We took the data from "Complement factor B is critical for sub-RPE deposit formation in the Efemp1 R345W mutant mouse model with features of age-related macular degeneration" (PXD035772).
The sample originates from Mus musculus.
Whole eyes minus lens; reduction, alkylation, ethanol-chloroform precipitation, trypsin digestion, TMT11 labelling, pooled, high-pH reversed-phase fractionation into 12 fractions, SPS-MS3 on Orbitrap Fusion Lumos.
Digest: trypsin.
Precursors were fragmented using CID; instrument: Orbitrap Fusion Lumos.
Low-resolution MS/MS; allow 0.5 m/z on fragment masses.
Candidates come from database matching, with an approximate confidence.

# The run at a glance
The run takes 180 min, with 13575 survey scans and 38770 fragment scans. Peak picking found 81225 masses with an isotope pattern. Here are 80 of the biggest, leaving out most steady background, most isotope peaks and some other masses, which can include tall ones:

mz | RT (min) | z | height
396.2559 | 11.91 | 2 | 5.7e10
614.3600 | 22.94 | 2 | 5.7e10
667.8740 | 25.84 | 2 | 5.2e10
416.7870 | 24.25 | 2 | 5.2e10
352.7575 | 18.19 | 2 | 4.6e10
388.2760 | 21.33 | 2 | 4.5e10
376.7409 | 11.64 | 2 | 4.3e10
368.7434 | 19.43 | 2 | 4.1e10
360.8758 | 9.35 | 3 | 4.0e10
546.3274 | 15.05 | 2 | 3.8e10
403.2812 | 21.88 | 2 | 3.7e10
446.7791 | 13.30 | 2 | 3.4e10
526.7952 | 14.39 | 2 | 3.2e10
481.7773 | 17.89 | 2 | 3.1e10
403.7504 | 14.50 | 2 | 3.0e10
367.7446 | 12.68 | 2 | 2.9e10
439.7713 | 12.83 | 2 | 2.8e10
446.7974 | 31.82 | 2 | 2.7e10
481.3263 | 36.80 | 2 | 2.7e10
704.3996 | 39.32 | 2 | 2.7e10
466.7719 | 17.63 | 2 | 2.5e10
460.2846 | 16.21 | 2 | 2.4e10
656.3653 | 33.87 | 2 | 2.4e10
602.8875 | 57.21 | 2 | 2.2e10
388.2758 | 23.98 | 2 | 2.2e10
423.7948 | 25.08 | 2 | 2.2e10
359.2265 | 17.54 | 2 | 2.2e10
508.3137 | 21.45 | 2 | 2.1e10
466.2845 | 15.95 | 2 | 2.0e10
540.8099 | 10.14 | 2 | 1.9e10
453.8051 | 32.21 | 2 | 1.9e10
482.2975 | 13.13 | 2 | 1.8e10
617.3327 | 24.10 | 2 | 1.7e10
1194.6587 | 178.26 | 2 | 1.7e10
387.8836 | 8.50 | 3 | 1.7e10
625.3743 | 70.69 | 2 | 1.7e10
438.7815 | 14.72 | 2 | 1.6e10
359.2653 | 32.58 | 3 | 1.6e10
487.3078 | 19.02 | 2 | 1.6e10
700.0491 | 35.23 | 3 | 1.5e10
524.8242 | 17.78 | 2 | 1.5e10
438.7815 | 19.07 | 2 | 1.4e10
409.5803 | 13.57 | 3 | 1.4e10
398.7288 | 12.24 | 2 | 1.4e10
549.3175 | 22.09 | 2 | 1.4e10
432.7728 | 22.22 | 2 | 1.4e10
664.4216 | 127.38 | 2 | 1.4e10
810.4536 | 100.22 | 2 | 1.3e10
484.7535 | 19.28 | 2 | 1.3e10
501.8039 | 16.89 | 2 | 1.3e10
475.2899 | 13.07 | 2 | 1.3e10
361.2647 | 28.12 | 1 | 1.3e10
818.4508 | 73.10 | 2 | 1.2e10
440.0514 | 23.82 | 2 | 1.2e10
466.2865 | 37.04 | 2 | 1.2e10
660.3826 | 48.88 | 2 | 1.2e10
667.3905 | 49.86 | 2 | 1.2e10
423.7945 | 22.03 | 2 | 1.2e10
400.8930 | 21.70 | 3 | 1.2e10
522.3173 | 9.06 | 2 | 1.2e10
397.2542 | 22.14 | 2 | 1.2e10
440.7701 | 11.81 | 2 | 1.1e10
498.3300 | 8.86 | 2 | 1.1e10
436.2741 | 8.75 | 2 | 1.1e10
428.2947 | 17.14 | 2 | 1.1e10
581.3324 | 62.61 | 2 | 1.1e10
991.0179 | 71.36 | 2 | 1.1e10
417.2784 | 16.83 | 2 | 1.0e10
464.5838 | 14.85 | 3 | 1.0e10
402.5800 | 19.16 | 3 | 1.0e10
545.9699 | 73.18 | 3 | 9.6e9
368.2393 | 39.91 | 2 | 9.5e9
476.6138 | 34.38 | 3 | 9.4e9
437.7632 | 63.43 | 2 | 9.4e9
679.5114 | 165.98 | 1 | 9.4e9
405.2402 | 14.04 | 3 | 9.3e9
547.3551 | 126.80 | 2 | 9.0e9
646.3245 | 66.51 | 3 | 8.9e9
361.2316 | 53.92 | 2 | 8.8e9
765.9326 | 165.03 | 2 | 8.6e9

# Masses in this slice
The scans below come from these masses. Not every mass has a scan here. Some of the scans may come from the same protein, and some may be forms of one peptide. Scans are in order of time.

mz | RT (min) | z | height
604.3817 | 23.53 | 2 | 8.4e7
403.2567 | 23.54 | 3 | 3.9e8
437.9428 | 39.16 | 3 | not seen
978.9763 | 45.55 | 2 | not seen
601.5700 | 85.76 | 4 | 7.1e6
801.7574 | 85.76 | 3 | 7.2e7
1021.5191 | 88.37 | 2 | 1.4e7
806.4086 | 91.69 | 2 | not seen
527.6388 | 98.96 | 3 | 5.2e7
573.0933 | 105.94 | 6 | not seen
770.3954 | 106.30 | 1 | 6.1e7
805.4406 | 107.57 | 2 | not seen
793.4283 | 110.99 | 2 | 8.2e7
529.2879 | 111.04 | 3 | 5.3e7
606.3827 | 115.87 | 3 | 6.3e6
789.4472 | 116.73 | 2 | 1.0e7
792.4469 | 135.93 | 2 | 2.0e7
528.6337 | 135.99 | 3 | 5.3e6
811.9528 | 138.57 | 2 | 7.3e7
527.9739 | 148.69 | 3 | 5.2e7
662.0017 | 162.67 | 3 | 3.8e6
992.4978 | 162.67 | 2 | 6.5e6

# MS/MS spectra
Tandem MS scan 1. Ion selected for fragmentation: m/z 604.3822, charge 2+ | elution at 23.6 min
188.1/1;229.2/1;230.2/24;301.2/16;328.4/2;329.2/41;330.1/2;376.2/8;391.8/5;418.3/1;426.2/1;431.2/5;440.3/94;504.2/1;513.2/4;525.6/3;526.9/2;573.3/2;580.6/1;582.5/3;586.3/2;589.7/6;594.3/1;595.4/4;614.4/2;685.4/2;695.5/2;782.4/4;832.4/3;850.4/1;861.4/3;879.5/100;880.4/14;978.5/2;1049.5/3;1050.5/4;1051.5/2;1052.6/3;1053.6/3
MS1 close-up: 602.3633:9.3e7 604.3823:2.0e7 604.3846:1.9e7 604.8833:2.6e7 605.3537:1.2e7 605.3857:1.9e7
Annotated peaks: a1+ = 301.2, b1+ = 329.2, y1+ = 376.2, y5++ = 391.8, y6-H2O++ = 431.2, y6++ = 440.3, y2+ = 513.2, b4+ = 594.3, prec-H2O++ = 595.4, y3+ = 614.4, y4+ = 685.4, b5+ = 695.5, y5+ = 782.4, b6+ = 832.4, y6-H2O+ = 861.4, y6+ = 879.5, y6+ M+1 = 880.4
Interpretation: [TMT6plex]-VPPATHK[TMT6plex]
Chance of being right: 99%
Source protein: Hsc70-interacting protein (St13, Q99L47)

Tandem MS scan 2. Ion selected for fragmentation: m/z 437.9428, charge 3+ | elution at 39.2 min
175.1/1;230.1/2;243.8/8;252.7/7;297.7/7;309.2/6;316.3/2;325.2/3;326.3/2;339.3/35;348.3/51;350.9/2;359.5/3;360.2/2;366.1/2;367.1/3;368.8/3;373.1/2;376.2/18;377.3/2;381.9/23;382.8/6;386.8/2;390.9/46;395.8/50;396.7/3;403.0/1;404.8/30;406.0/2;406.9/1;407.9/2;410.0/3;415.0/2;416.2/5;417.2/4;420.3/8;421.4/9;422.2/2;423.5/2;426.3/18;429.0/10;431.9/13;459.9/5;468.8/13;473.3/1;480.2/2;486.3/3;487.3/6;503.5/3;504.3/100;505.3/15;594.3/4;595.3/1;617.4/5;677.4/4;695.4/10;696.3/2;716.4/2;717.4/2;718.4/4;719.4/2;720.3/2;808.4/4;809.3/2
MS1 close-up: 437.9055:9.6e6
Annotated peaks: a1+ = 339.3, b4++ = 348.3, b1+ = 367.1, y1+ = 376.2, y1+ M+1 = 377.3, b5-H2O++ = 395.8, b5++ = 404.8, prec-H2O+++ = 431.9, b6++ = 468.8, b2+ = 480.2, y2-NH3+ = 487.3, y2+ = 504.3, y2+ M+1 = 505.3, b3+ = 594.3, b3+ M+1 = 595.3, y3+ = 617.4, b4+ = 695.4, b4+ M+1 = 696.3, y4+ = 718.4, y4+ M+1 = 719.4, b5+ = 808.4, b5+ M+1 = 809.3
Interpretation: [TMT6plex]-HLNTIQK[TMT6plex]
Chance of being right: 99%
Source protein: Serine/threonine-protein kinase TAO1 (Taok1, Q5F2E8)

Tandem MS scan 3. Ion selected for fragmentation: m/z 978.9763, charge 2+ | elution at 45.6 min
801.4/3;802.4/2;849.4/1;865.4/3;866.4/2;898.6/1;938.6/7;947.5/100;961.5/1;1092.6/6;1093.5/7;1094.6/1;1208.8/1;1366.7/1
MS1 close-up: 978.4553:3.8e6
Annotated peaks: b6+ = 865.4, y11+ = 1092.6
Interpretation: [TMT6plex]-SQM[Oxidation]SADSGVSLTSASQR
Chance of being right: 60%
Source protein: MAP kinase-activating death domain protein (Madd, Q80U28), if the peptide is right

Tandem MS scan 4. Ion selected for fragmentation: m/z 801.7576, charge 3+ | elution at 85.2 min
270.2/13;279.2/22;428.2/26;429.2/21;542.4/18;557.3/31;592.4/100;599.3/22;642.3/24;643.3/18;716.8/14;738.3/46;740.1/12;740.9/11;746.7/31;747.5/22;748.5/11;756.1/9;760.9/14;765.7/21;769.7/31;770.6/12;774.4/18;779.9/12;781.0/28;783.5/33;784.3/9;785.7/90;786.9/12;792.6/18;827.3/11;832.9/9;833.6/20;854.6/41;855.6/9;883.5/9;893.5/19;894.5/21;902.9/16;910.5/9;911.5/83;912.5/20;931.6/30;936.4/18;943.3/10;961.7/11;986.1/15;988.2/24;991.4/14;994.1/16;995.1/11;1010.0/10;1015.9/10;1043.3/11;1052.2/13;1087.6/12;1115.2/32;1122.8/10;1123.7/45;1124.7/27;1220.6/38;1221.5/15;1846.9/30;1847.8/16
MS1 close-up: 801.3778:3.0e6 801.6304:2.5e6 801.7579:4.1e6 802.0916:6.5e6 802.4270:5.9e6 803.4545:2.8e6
Annotated peaks: y4++ = 279.2, y3+ = 428.2, b3+ = 542.4, y4+ = 557.3, y10++ = 592.4, b4+ = 599.3, y13++ = 746.7, b6+ = 783.5, y15++ = 854.6, a7+ = 883.5, b7-H2O+ = 893.5, y16++ = 902.9, b7+ = 911.5, b7+ M+1 = 912.5, y17++ = 931.6, y18++ = 988.2, y19++ = 1052.2, b9-H2O+ = 1087.6, b19++ = 1115.2, b10+ = 1220.6, b10+ M+1 = 1221.5, b16+ = 1846.9, b16+ M+1 = 1847.8
Interpretation: [TMT6plex]-AQLGPSQPPDLAQAQDEPRR
Chance of being right: 99%
Source protein: Transcriptional activator protein Pur-alpha (Pura, P42669)

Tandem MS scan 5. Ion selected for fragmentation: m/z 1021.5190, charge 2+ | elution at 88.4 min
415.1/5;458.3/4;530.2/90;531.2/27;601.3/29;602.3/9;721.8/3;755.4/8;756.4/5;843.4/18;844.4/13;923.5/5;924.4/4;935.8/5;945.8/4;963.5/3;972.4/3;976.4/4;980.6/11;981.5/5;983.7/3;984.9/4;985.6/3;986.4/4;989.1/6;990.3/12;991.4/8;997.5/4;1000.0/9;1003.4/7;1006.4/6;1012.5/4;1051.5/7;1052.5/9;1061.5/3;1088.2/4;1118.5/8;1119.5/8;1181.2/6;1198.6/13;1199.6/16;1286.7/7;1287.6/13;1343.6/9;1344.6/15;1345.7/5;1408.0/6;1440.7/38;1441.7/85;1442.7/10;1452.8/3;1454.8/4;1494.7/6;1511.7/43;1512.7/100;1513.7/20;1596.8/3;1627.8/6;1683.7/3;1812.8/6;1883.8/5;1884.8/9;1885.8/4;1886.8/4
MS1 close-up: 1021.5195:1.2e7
Annotated peaks: -
Interpretation: unknown

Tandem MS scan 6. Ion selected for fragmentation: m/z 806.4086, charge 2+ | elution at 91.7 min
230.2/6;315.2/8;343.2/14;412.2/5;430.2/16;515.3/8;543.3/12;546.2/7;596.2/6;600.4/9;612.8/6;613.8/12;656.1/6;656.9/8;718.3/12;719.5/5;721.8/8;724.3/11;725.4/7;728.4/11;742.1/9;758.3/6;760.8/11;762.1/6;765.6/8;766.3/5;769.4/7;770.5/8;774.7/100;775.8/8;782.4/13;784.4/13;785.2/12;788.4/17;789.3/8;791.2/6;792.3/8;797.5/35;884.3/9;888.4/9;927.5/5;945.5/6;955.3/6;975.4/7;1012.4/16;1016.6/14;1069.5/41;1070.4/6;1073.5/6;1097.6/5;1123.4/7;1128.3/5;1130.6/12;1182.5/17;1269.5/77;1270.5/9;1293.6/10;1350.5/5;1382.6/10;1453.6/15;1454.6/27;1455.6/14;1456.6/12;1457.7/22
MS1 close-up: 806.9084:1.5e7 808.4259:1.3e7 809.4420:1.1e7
Annotated peaks: a1+ = 315.2, b1+ = 343.2, b2-H2O+ = 412.2, b2+ = 430.2, a3+ = 515.3, b3+ = 543.3, y6+ = 596.2, b4+ = 600.4, y8+ = 724.3, y8+ M+1 = 725.4, b6+ = 728.4, prec-H2O++ = 797.5, y9+ = 884.3, b7+ = 888.4, b8-H2O+ = 927.5, b8+ = 945.5, y10+ = 955.3, y11+ = 1012.4, b9+ = 1016.6, y12+ = 1069.5, y12+ M+1 = 1070.4, b10+ = 1073.5, b11+ = 1130.6, y13+ = 1182.5, y14+ = 1269.5, y14+ M+1 = 1270.5, b12+ = 1293.6, b13+ = 1350.5
Interpretation: [TMT6plex]-ISLGGAC[Carbamidomethyl]GAGGYGSR
Chance of being right: 99%
Source protein: Keratin, type II cytoskeletal 5 (Krt5, Q922U2) (or a close relative)

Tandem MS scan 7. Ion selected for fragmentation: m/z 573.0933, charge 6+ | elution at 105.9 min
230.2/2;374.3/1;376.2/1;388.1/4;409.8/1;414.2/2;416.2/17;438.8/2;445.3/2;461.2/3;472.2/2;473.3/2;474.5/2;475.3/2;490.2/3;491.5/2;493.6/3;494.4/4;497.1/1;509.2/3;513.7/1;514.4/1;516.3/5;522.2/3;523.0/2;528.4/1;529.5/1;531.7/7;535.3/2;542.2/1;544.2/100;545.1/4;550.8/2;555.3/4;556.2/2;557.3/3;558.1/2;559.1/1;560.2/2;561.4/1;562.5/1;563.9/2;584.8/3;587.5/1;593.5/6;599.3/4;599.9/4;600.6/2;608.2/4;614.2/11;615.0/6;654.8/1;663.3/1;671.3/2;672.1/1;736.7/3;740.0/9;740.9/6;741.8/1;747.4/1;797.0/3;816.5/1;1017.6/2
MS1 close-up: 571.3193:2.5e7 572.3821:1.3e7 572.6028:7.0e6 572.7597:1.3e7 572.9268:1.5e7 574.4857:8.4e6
Annotated peaks: -
Interpretation: unknown

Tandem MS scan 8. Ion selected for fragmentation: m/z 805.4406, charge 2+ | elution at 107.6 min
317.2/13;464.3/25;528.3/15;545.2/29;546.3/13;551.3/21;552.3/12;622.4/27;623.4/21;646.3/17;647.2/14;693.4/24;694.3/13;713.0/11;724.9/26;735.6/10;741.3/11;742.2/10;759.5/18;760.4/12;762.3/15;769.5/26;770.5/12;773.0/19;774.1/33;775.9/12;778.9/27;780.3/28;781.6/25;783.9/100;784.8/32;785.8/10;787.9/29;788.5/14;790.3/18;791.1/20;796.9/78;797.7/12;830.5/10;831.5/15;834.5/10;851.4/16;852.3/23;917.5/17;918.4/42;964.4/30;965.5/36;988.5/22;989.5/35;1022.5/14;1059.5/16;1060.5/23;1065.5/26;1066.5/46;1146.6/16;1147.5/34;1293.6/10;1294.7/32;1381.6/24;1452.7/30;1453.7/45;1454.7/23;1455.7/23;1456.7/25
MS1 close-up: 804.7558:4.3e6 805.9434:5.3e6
Annotated peaks: b1+ = 317.2, b2+ = 464.3, y5-NH3+ = 528.3, y5+ = 545.2, y5+ M+1 = 546.3, b3+ = 551.3, b4+ = 622.4, y6+ = 646.3, b5+ = 693.4, b5+ M+1 = 694.3, y7+ = 759.5, b6-H2O+ = 762.3, b6+ = 780.3, y8+ = 830.5, b7+ = 851.4, y9+ = 917.5, b8+ = 964.4, y10+ = 988.5, y11+ = 1059.5, b9+ = 1065.5, y12+ = 1146.6, y13+ = 1293.6
Interpretation: [TMT6plex]-SFSAASAITPSVSR
Chance of being right: 99%
Source protein: Keratin, type II cytoskeletal 5 (Krt5, Q922U2) (or a close relative)

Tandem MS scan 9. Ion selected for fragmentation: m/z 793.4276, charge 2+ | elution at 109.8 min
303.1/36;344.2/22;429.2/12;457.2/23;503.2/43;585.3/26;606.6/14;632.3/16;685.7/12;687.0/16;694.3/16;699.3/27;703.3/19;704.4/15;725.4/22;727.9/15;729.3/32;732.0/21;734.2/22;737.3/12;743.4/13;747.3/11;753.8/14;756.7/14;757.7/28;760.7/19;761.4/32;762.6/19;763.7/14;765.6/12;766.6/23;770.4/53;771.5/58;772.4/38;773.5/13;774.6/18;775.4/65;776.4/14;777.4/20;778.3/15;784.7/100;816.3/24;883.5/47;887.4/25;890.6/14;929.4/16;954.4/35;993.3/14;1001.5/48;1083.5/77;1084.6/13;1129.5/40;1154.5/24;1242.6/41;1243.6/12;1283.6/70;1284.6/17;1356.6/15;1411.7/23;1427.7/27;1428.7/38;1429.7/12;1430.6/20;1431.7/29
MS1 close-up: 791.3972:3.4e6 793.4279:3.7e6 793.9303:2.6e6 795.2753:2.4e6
Annotated peaks: y2+ = 303.1, b1+ = 344.2, a2+ = 429.2, b2+ = 457.2, y4+ = 503.2, b3+ = 585.3, y5+ = 632.3, b4+ = 699.3, y6+ = 703.3, b5+ = 770.4, prec-H2O++ = 784.7, y7+ = 816.3, b6+ = 883.5, y8+ = 887.4, b7+ = 954.4, y9+ = 1001.5, b8+ = 1083.5, b8+ M+1 = 1084.6, y10+ = 1129.5, b9+ = 1154.5, y11+ = 1242.6, y11+ M+1 = 1243.6, b10+ = 1283.6, b10+ M+1 = 1284.6, b11+ = 1411.7
Interpretation: [TMT6plex]-NLQNAIAEAEQR
Chance of being right: 99%
Source protein: Keratin, type II cytoskeletal 5 (Krt5, Q922U2) (or a close relative)

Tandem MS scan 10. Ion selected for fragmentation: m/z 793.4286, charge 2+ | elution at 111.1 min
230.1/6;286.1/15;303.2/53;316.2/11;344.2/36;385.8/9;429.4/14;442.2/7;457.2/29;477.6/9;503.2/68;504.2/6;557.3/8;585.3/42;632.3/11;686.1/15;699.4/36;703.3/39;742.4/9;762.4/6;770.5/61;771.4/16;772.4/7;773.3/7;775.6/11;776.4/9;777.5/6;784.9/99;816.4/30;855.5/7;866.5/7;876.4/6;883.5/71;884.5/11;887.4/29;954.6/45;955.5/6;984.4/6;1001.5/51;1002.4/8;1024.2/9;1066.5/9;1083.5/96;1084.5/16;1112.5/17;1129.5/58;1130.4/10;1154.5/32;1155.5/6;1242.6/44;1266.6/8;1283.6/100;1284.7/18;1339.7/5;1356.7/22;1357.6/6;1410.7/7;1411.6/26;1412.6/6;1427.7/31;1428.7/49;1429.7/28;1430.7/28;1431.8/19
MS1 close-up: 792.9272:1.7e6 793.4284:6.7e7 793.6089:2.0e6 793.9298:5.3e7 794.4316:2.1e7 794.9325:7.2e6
Same precursor as scan 9. Shared peaks include that scan's y4+, y5+, y6+, y7+, y8+, y9+, y10+ and y11+.
Annotated peaks: y2-NH3+ = 286.1, y2+ = 303.2, a1+ = 316.2, b1+ = 344.2, a2+ = 429.4, b2+ = 457.2, y4+ = 503.2, y4+ M+1 = 504.2, a3+ = 557.3, b3+ = 585.3, y5+ = 632.3, b4+ = 699.4, y6+ = 703.3, a5+ = 742.4, b5+ = 770.5, b5+ M+1 = 771.4, prec-H2O++ = 784.9, y7+ = 816.4, a6+ = 855.5, b6-NH3+ = 866.5, b6+ = 883.5, b6+ M+1 = 884.5, y8+ = 887.4, b7+ = 954.6, b7+ M+1 = 955.5, y9-NH3+ = 984.4, y9+ = 1001.5, y9+ M+1 = 1002.4, b8-NH3+ = 1066.5, b8+ = 1083.5, b8+ M+1 = 1084.5, y10-NH3+ = 1112.5, y10+ = 1129.5, y10+ M+1 = 1130.4, b9+ = 1154.5, b9+ M+1 = 1155.5, y11+ = 1242.6, b10-NH3+ = 1266.6, b10+ = 1283.6, b10+ M+1 = 1284.7, b11+ = 1411.6, b11+ M+1 = 1412.6
Interpretation: [TMT6plex]-NLQNAIAEAEQR
Chance of being right: 99%
Source protein: Keratin, type II cytoskeletal 5 (Krt5, Q922U2) (or a close relative)

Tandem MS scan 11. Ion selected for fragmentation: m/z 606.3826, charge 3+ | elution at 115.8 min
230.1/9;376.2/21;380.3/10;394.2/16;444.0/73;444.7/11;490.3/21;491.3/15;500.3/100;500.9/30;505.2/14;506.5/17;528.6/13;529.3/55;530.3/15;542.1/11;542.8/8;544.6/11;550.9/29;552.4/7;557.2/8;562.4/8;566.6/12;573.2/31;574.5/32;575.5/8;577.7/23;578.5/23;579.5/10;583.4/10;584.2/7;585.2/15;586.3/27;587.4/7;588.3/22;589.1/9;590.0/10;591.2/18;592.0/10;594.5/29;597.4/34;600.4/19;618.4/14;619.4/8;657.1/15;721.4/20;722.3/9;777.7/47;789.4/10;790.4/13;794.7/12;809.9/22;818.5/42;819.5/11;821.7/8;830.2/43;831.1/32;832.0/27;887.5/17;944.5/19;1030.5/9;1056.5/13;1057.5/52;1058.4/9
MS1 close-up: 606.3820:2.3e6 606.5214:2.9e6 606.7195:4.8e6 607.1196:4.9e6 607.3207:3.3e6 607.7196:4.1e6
Annotated peaks: y1+ = 376.2, b3++ = 394.2, b5++ = 500.3, y2+ = 505.2, b6++ = 550.9, y3+ = 618.4, b8++ = 657.1, b9++ = 721.4, y5+ = 818.5, y5+ M+1 = 819.5, y7+ = 1030.5
Interpretation: [TMT6plex]-SK[TMT6plex]LPDTVLEK[TMT6plex]
Chance of being right: 98%
Source protein: DNA-dependent protein kinase catalytic subunit (Prkdc, P97313)

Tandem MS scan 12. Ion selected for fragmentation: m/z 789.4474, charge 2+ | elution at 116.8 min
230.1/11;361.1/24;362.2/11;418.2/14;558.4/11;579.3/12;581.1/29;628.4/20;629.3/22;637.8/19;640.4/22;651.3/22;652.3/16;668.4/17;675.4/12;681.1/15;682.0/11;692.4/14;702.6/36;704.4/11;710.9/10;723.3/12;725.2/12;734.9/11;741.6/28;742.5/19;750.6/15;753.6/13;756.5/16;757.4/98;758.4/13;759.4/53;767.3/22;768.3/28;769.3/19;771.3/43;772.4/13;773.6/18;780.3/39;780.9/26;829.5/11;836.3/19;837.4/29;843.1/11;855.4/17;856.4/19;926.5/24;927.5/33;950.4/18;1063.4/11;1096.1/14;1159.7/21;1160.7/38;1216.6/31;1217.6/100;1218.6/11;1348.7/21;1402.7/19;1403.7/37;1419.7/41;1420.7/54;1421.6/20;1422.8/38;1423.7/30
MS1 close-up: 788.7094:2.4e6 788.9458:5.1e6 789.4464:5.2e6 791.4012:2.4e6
Annotated peaks: b1+ = 361.1, b2+ = 418.2, b4+ = 628.4, y5+ = 651.3, b5-H2O+ = 723.3, prec-H2O++ = 780.3, y7+ = 836.3, b6-H2O+ = 837.4, b6+ = 855.4, b7+ = 926.5, y10+ = 1159.7, b9+ = 1160.7, y11+ = 1216.6, b11+ = 1402.7
Interpretation: [TMT6plex]-MGPLINAPHLER as its M+1 isotope
Chance of being right: 95%
Other contenders: [TMT6plex]-MGPLIN[Deamidated]APHLER, probability 5%
Source protein: 4-trimethylaminobutyraldehyde dehydrogenase (Aldh9a1, Q9JLJ2)

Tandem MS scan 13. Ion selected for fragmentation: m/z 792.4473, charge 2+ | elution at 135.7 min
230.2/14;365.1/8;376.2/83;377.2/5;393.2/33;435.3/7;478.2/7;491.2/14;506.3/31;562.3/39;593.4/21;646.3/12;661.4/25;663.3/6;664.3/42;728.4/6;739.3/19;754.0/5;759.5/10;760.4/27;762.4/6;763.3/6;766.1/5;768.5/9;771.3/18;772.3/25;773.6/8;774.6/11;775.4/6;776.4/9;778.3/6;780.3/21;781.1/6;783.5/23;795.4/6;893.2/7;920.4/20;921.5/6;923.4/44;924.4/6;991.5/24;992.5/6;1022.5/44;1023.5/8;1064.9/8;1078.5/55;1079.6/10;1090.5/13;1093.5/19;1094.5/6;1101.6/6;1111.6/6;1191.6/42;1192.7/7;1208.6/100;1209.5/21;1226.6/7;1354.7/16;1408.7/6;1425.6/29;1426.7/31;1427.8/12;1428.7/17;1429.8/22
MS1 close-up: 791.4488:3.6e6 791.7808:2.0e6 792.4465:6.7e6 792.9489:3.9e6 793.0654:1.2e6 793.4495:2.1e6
Annotated peaks: a1+ = 365.1, y1+ = 376.2, y1+ M+1 = 377.2, b1+ = 393.2, a2+ = 478.2, y2+ = 491.2, b2+ = 506.3, y3+ = 562.3, b3+ = 593.4, b4-H2O+ = 646.3, y4+ = 661.4, b4+ = 664.3, y5-H2O+ = 771.3, y5-NH3+ = 772.3, b5-NH3+ = 778.3, prec-H2O++ = 783.5, b5+ = 795.4, y6+ = 920.4, y6+ M+1 = 921.5, b6+ = 923.4, b6+ M+1 = 924.4, y7+ = 991.5, y7+ M+1 = 992.5, b7+ = 1022.5, b7+ M+1 = 1023.5, y8+ = 1078.5, y8+ M+1 = 1079.6, b8+ = 1093.5, b8+ M+1 = 1094.5, y9+ = 1191.6, y9+ M+1 = 1192.7, b9+ = 1208.6, b9+ M+1 = 1209.5
Interpretation: [TMT6plex]-YLSAMQVADK[TMT6plex]
Chance of being right: 99%
Source protein: Beta-catenin-like protein 1 (Ctnnbl1, Q9CWL8)

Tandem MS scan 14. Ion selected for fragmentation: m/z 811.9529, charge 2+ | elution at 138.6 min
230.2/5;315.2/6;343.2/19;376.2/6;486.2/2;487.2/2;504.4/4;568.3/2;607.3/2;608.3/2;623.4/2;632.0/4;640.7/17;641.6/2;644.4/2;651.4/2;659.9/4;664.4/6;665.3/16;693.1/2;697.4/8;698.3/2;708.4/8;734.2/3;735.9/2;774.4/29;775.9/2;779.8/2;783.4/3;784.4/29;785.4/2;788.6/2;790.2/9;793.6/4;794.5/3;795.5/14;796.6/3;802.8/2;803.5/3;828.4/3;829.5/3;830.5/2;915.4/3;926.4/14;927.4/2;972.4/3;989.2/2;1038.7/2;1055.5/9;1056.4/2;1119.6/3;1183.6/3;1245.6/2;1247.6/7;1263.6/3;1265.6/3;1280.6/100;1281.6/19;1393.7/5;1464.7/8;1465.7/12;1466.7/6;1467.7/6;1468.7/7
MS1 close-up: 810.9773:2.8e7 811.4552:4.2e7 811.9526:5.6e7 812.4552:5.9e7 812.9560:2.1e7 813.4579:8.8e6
Annotated peaks: a1+ = 315.2, b1+ = 343.2, y1+ = 376.2, y2+ = 504.4, b3+ = 568.3, y9++ = 640.7, y3+ = 651.4, b4+ = 697.4, b4+ M+1 = 698.3, y4+ = 708.4, y5+ = 795.5, y5+ M+1 = 796.6, b5+ = 828.4, b6+ = 915.4, y6+ = 926.4, y6+ M+1 = 927.4, b7+ = 972.4, y7+ = 1055.5, y7+ M+1 = 1056.4, b8+ = 1119.6, y8+ = 1183.6, b9+ = 1247.6, y9-NH3+ = 1263.6, y9+ = 1280.6, y9+ M+1 = 1281.6
Interpretation: [TMT6plex]-LPQEMSGFQK[TMT6plex]
Chance of being right: 99%
Source protein: Complement component receptor 1-like protein (Cr1l, Q64735)

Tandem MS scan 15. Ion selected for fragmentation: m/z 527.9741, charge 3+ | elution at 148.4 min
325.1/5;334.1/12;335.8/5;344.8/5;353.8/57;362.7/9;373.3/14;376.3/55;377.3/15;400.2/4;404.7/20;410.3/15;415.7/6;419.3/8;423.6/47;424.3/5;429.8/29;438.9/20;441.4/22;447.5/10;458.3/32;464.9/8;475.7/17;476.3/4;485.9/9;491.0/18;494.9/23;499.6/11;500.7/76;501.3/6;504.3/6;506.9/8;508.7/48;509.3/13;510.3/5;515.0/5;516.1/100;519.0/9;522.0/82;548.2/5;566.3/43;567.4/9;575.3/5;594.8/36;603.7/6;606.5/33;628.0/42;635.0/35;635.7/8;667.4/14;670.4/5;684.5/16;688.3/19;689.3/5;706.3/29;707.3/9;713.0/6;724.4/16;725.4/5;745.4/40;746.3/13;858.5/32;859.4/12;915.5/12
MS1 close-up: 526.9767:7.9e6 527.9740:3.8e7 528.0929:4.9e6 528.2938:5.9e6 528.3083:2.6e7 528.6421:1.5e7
Annotated peaks: y4++ = 362.7, b5++ = 373.3, y1+ = 376.3, y1+ M+1 = 377.3, y5++ = 419.3, b6++ = 429.8, y6-H2O++ = 438.9, b7++ = 458.3, y7++ = 504.3, b8++ = 508.7, prec-H2O+++ = 522.0, y2-H2O+ = 548.2, y2+ = 566.3, y2+ M+1 = 567.4, b3+ = 575.3, y3+ = 667.4, b4-H2O+ = 670.4, b4+ = 688.3, b4+ M+1 = 689.3, y4-H2O+ = 706.3, y4-H2O+ M+1 = 707.3, y4+ = 724.4, y4+ M+1 = 725.4, b5+ = 745.4, b5+ M+1 = 746.3, b6+ = 858.5, b6+ M+1 = 859.4, b7+ = 915.5
Interpretation: [TMT6plex]-M[Oxidation]PTLGLGTW[Trp->Kynurenin]K[TMT6plex]
Chance of being right: 70%
Other contenders: [TMT6plex]-MP[Oxidation]TLGLGTW[Trp->Kynurenin]K[TMT6plex], probability 20%
Source protein: Aldo-keto reductase family 1 member B1 (Akr1b1, P45376)

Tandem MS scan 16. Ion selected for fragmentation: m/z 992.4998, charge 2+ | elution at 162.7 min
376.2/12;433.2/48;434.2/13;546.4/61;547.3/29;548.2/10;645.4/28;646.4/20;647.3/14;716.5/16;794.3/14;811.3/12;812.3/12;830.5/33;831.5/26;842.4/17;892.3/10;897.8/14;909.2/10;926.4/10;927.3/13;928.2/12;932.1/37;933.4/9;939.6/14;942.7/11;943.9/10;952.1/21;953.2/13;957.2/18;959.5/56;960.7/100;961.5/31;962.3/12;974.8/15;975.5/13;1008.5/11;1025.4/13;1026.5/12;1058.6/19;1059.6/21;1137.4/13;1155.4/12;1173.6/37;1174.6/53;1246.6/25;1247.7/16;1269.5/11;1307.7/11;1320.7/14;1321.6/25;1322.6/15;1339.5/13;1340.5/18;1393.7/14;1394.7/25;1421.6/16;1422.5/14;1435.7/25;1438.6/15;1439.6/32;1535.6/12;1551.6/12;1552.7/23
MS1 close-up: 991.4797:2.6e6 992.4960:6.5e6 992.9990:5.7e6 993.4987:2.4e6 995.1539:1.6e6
Annotated peaks: y1+ = 376.2, y2+ = 433.2, y2+ M+1 = 434.2, y3+ = 546.4, y3+ M+1 = 547.3, y4+ = 645.4, y5+ = 716.5, b7-NH3+ = 794.3, b7+ = 811.3, y6+ = 830.5, b8+ = 926.4, y7+ = 959.5, b9+ = 1025.4, y8+ = 1058.6, b10-NH3+ = 1137.4, y9+ = 1173.6, y10+ = 1320.7, b12+ = 1339.5, b13-NH3+ = 1421.6, b13-NH3+ M+1 = 1422.5, b13+ = 1438.6, b14+ = 1551.6
Interpretation: SDVTM[Oxidation]NFDVENAVLGK[TMT6plex]
Chance of being right: 99%
Source protein: Coagulation factor XIII A chain (F13a1, Q8BH61)

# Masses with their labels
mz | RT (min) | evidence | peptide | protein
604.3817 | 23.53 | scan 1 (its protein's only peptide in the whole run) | [TMT6plex]-VPPATHK[TMT6plex] | St13 (rests on one peptide)
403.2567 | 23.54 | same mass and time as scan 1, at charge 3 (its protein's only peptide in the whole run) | [TMT6plex]-VPPATHK[TMT6plex] | St13 (rests on one peptide)
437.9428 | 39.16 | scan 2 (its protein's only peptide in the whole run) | [TMT6plex]-HLNTIQK[TMT6plex] | Taok1 (rests on one peptide)
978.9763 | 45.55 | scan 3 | [TMT6plex]-SQM[Oxidation]SADSGVSLTSASQR (uncertain) | Madd, if the peptide is right
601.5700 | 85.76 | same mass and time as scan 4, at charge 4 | [TMT6plex]-AQLGPSQPPDLAQAQDEPRR | Pura
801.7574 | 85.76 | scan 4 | [TMT6plex]-AQLGPSQPPDLAQAQDEPRR | Pura
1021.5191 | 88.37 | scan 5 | unlabelled | -
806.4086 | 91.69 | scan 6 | [TMT6plex]-ISLGGAC[Carbamidomethyl]GAGGYGSR | Krt5 (or a close relative)
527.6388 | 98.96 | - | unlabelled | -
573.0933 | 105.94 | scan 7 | unlabelled | -
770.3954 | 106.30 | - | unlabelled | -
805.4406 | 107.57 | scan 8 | [TMT6plex]-SFSAASAITPSVSR | Krt5 (or a close relative)
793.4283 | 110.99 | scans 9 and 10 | [TMT6plex]-NLQNAIAEAEQR | Krt5 (or a close relative)
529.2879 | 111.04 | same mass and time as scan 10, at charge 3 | [TMT6plex]-NLQNAIAEAEQR | Krt5 (or a close relative)
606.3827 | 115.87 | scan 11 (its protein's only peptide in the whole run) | [TMT6plex]-SK[TMT6plex]LPDTVLEK[TMT6plex] | Prkdc (rests on one peptide)
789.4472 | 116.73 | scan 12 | [TMT6plex]-MGPLINAPHLER as its M+1 isotope | Aldh9a1
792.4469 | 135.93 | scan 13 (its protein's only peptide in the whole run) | [TMT6plex]-YLSAMQVADK[TMT6plex] | Ctnnbl1 (rests on one peptide)
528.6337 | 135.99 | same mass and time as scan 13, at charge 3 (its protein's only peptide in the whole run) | [TMT6plex]-YLSAMQVADK[TMT6plex] | Ctnnbl1 (rests on one peptide)
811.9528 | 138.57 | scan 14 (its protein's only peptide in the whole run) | [TMT6plex]-LPQEMSGFQK[TMT6plex] | Cr1l (rests on one peptide)
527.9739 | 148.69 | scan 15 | [TMT6plex]-M[Oxidation]PTLGLGTW[Trp->Kynurenin]K[TMT6plex] (site uncertain) | Akr1b1
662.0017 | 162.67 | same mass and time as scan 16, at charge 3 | SDVTM[Oxidation]NFDVENAVLGK[TMT6plex] | F13a1
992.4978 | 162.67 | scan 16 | SDVTM[Oxidation]NFDVENAVLGK[TMT6plex] | F13a1

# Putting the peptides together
- Scans 6, 8, 9 and 10: 3 peptides of Keratin, type II cytoskeletal 5 (Krt5, Q922U2). These scans cover residues 16-29, 46-60 and 403-414 of its 580 residues.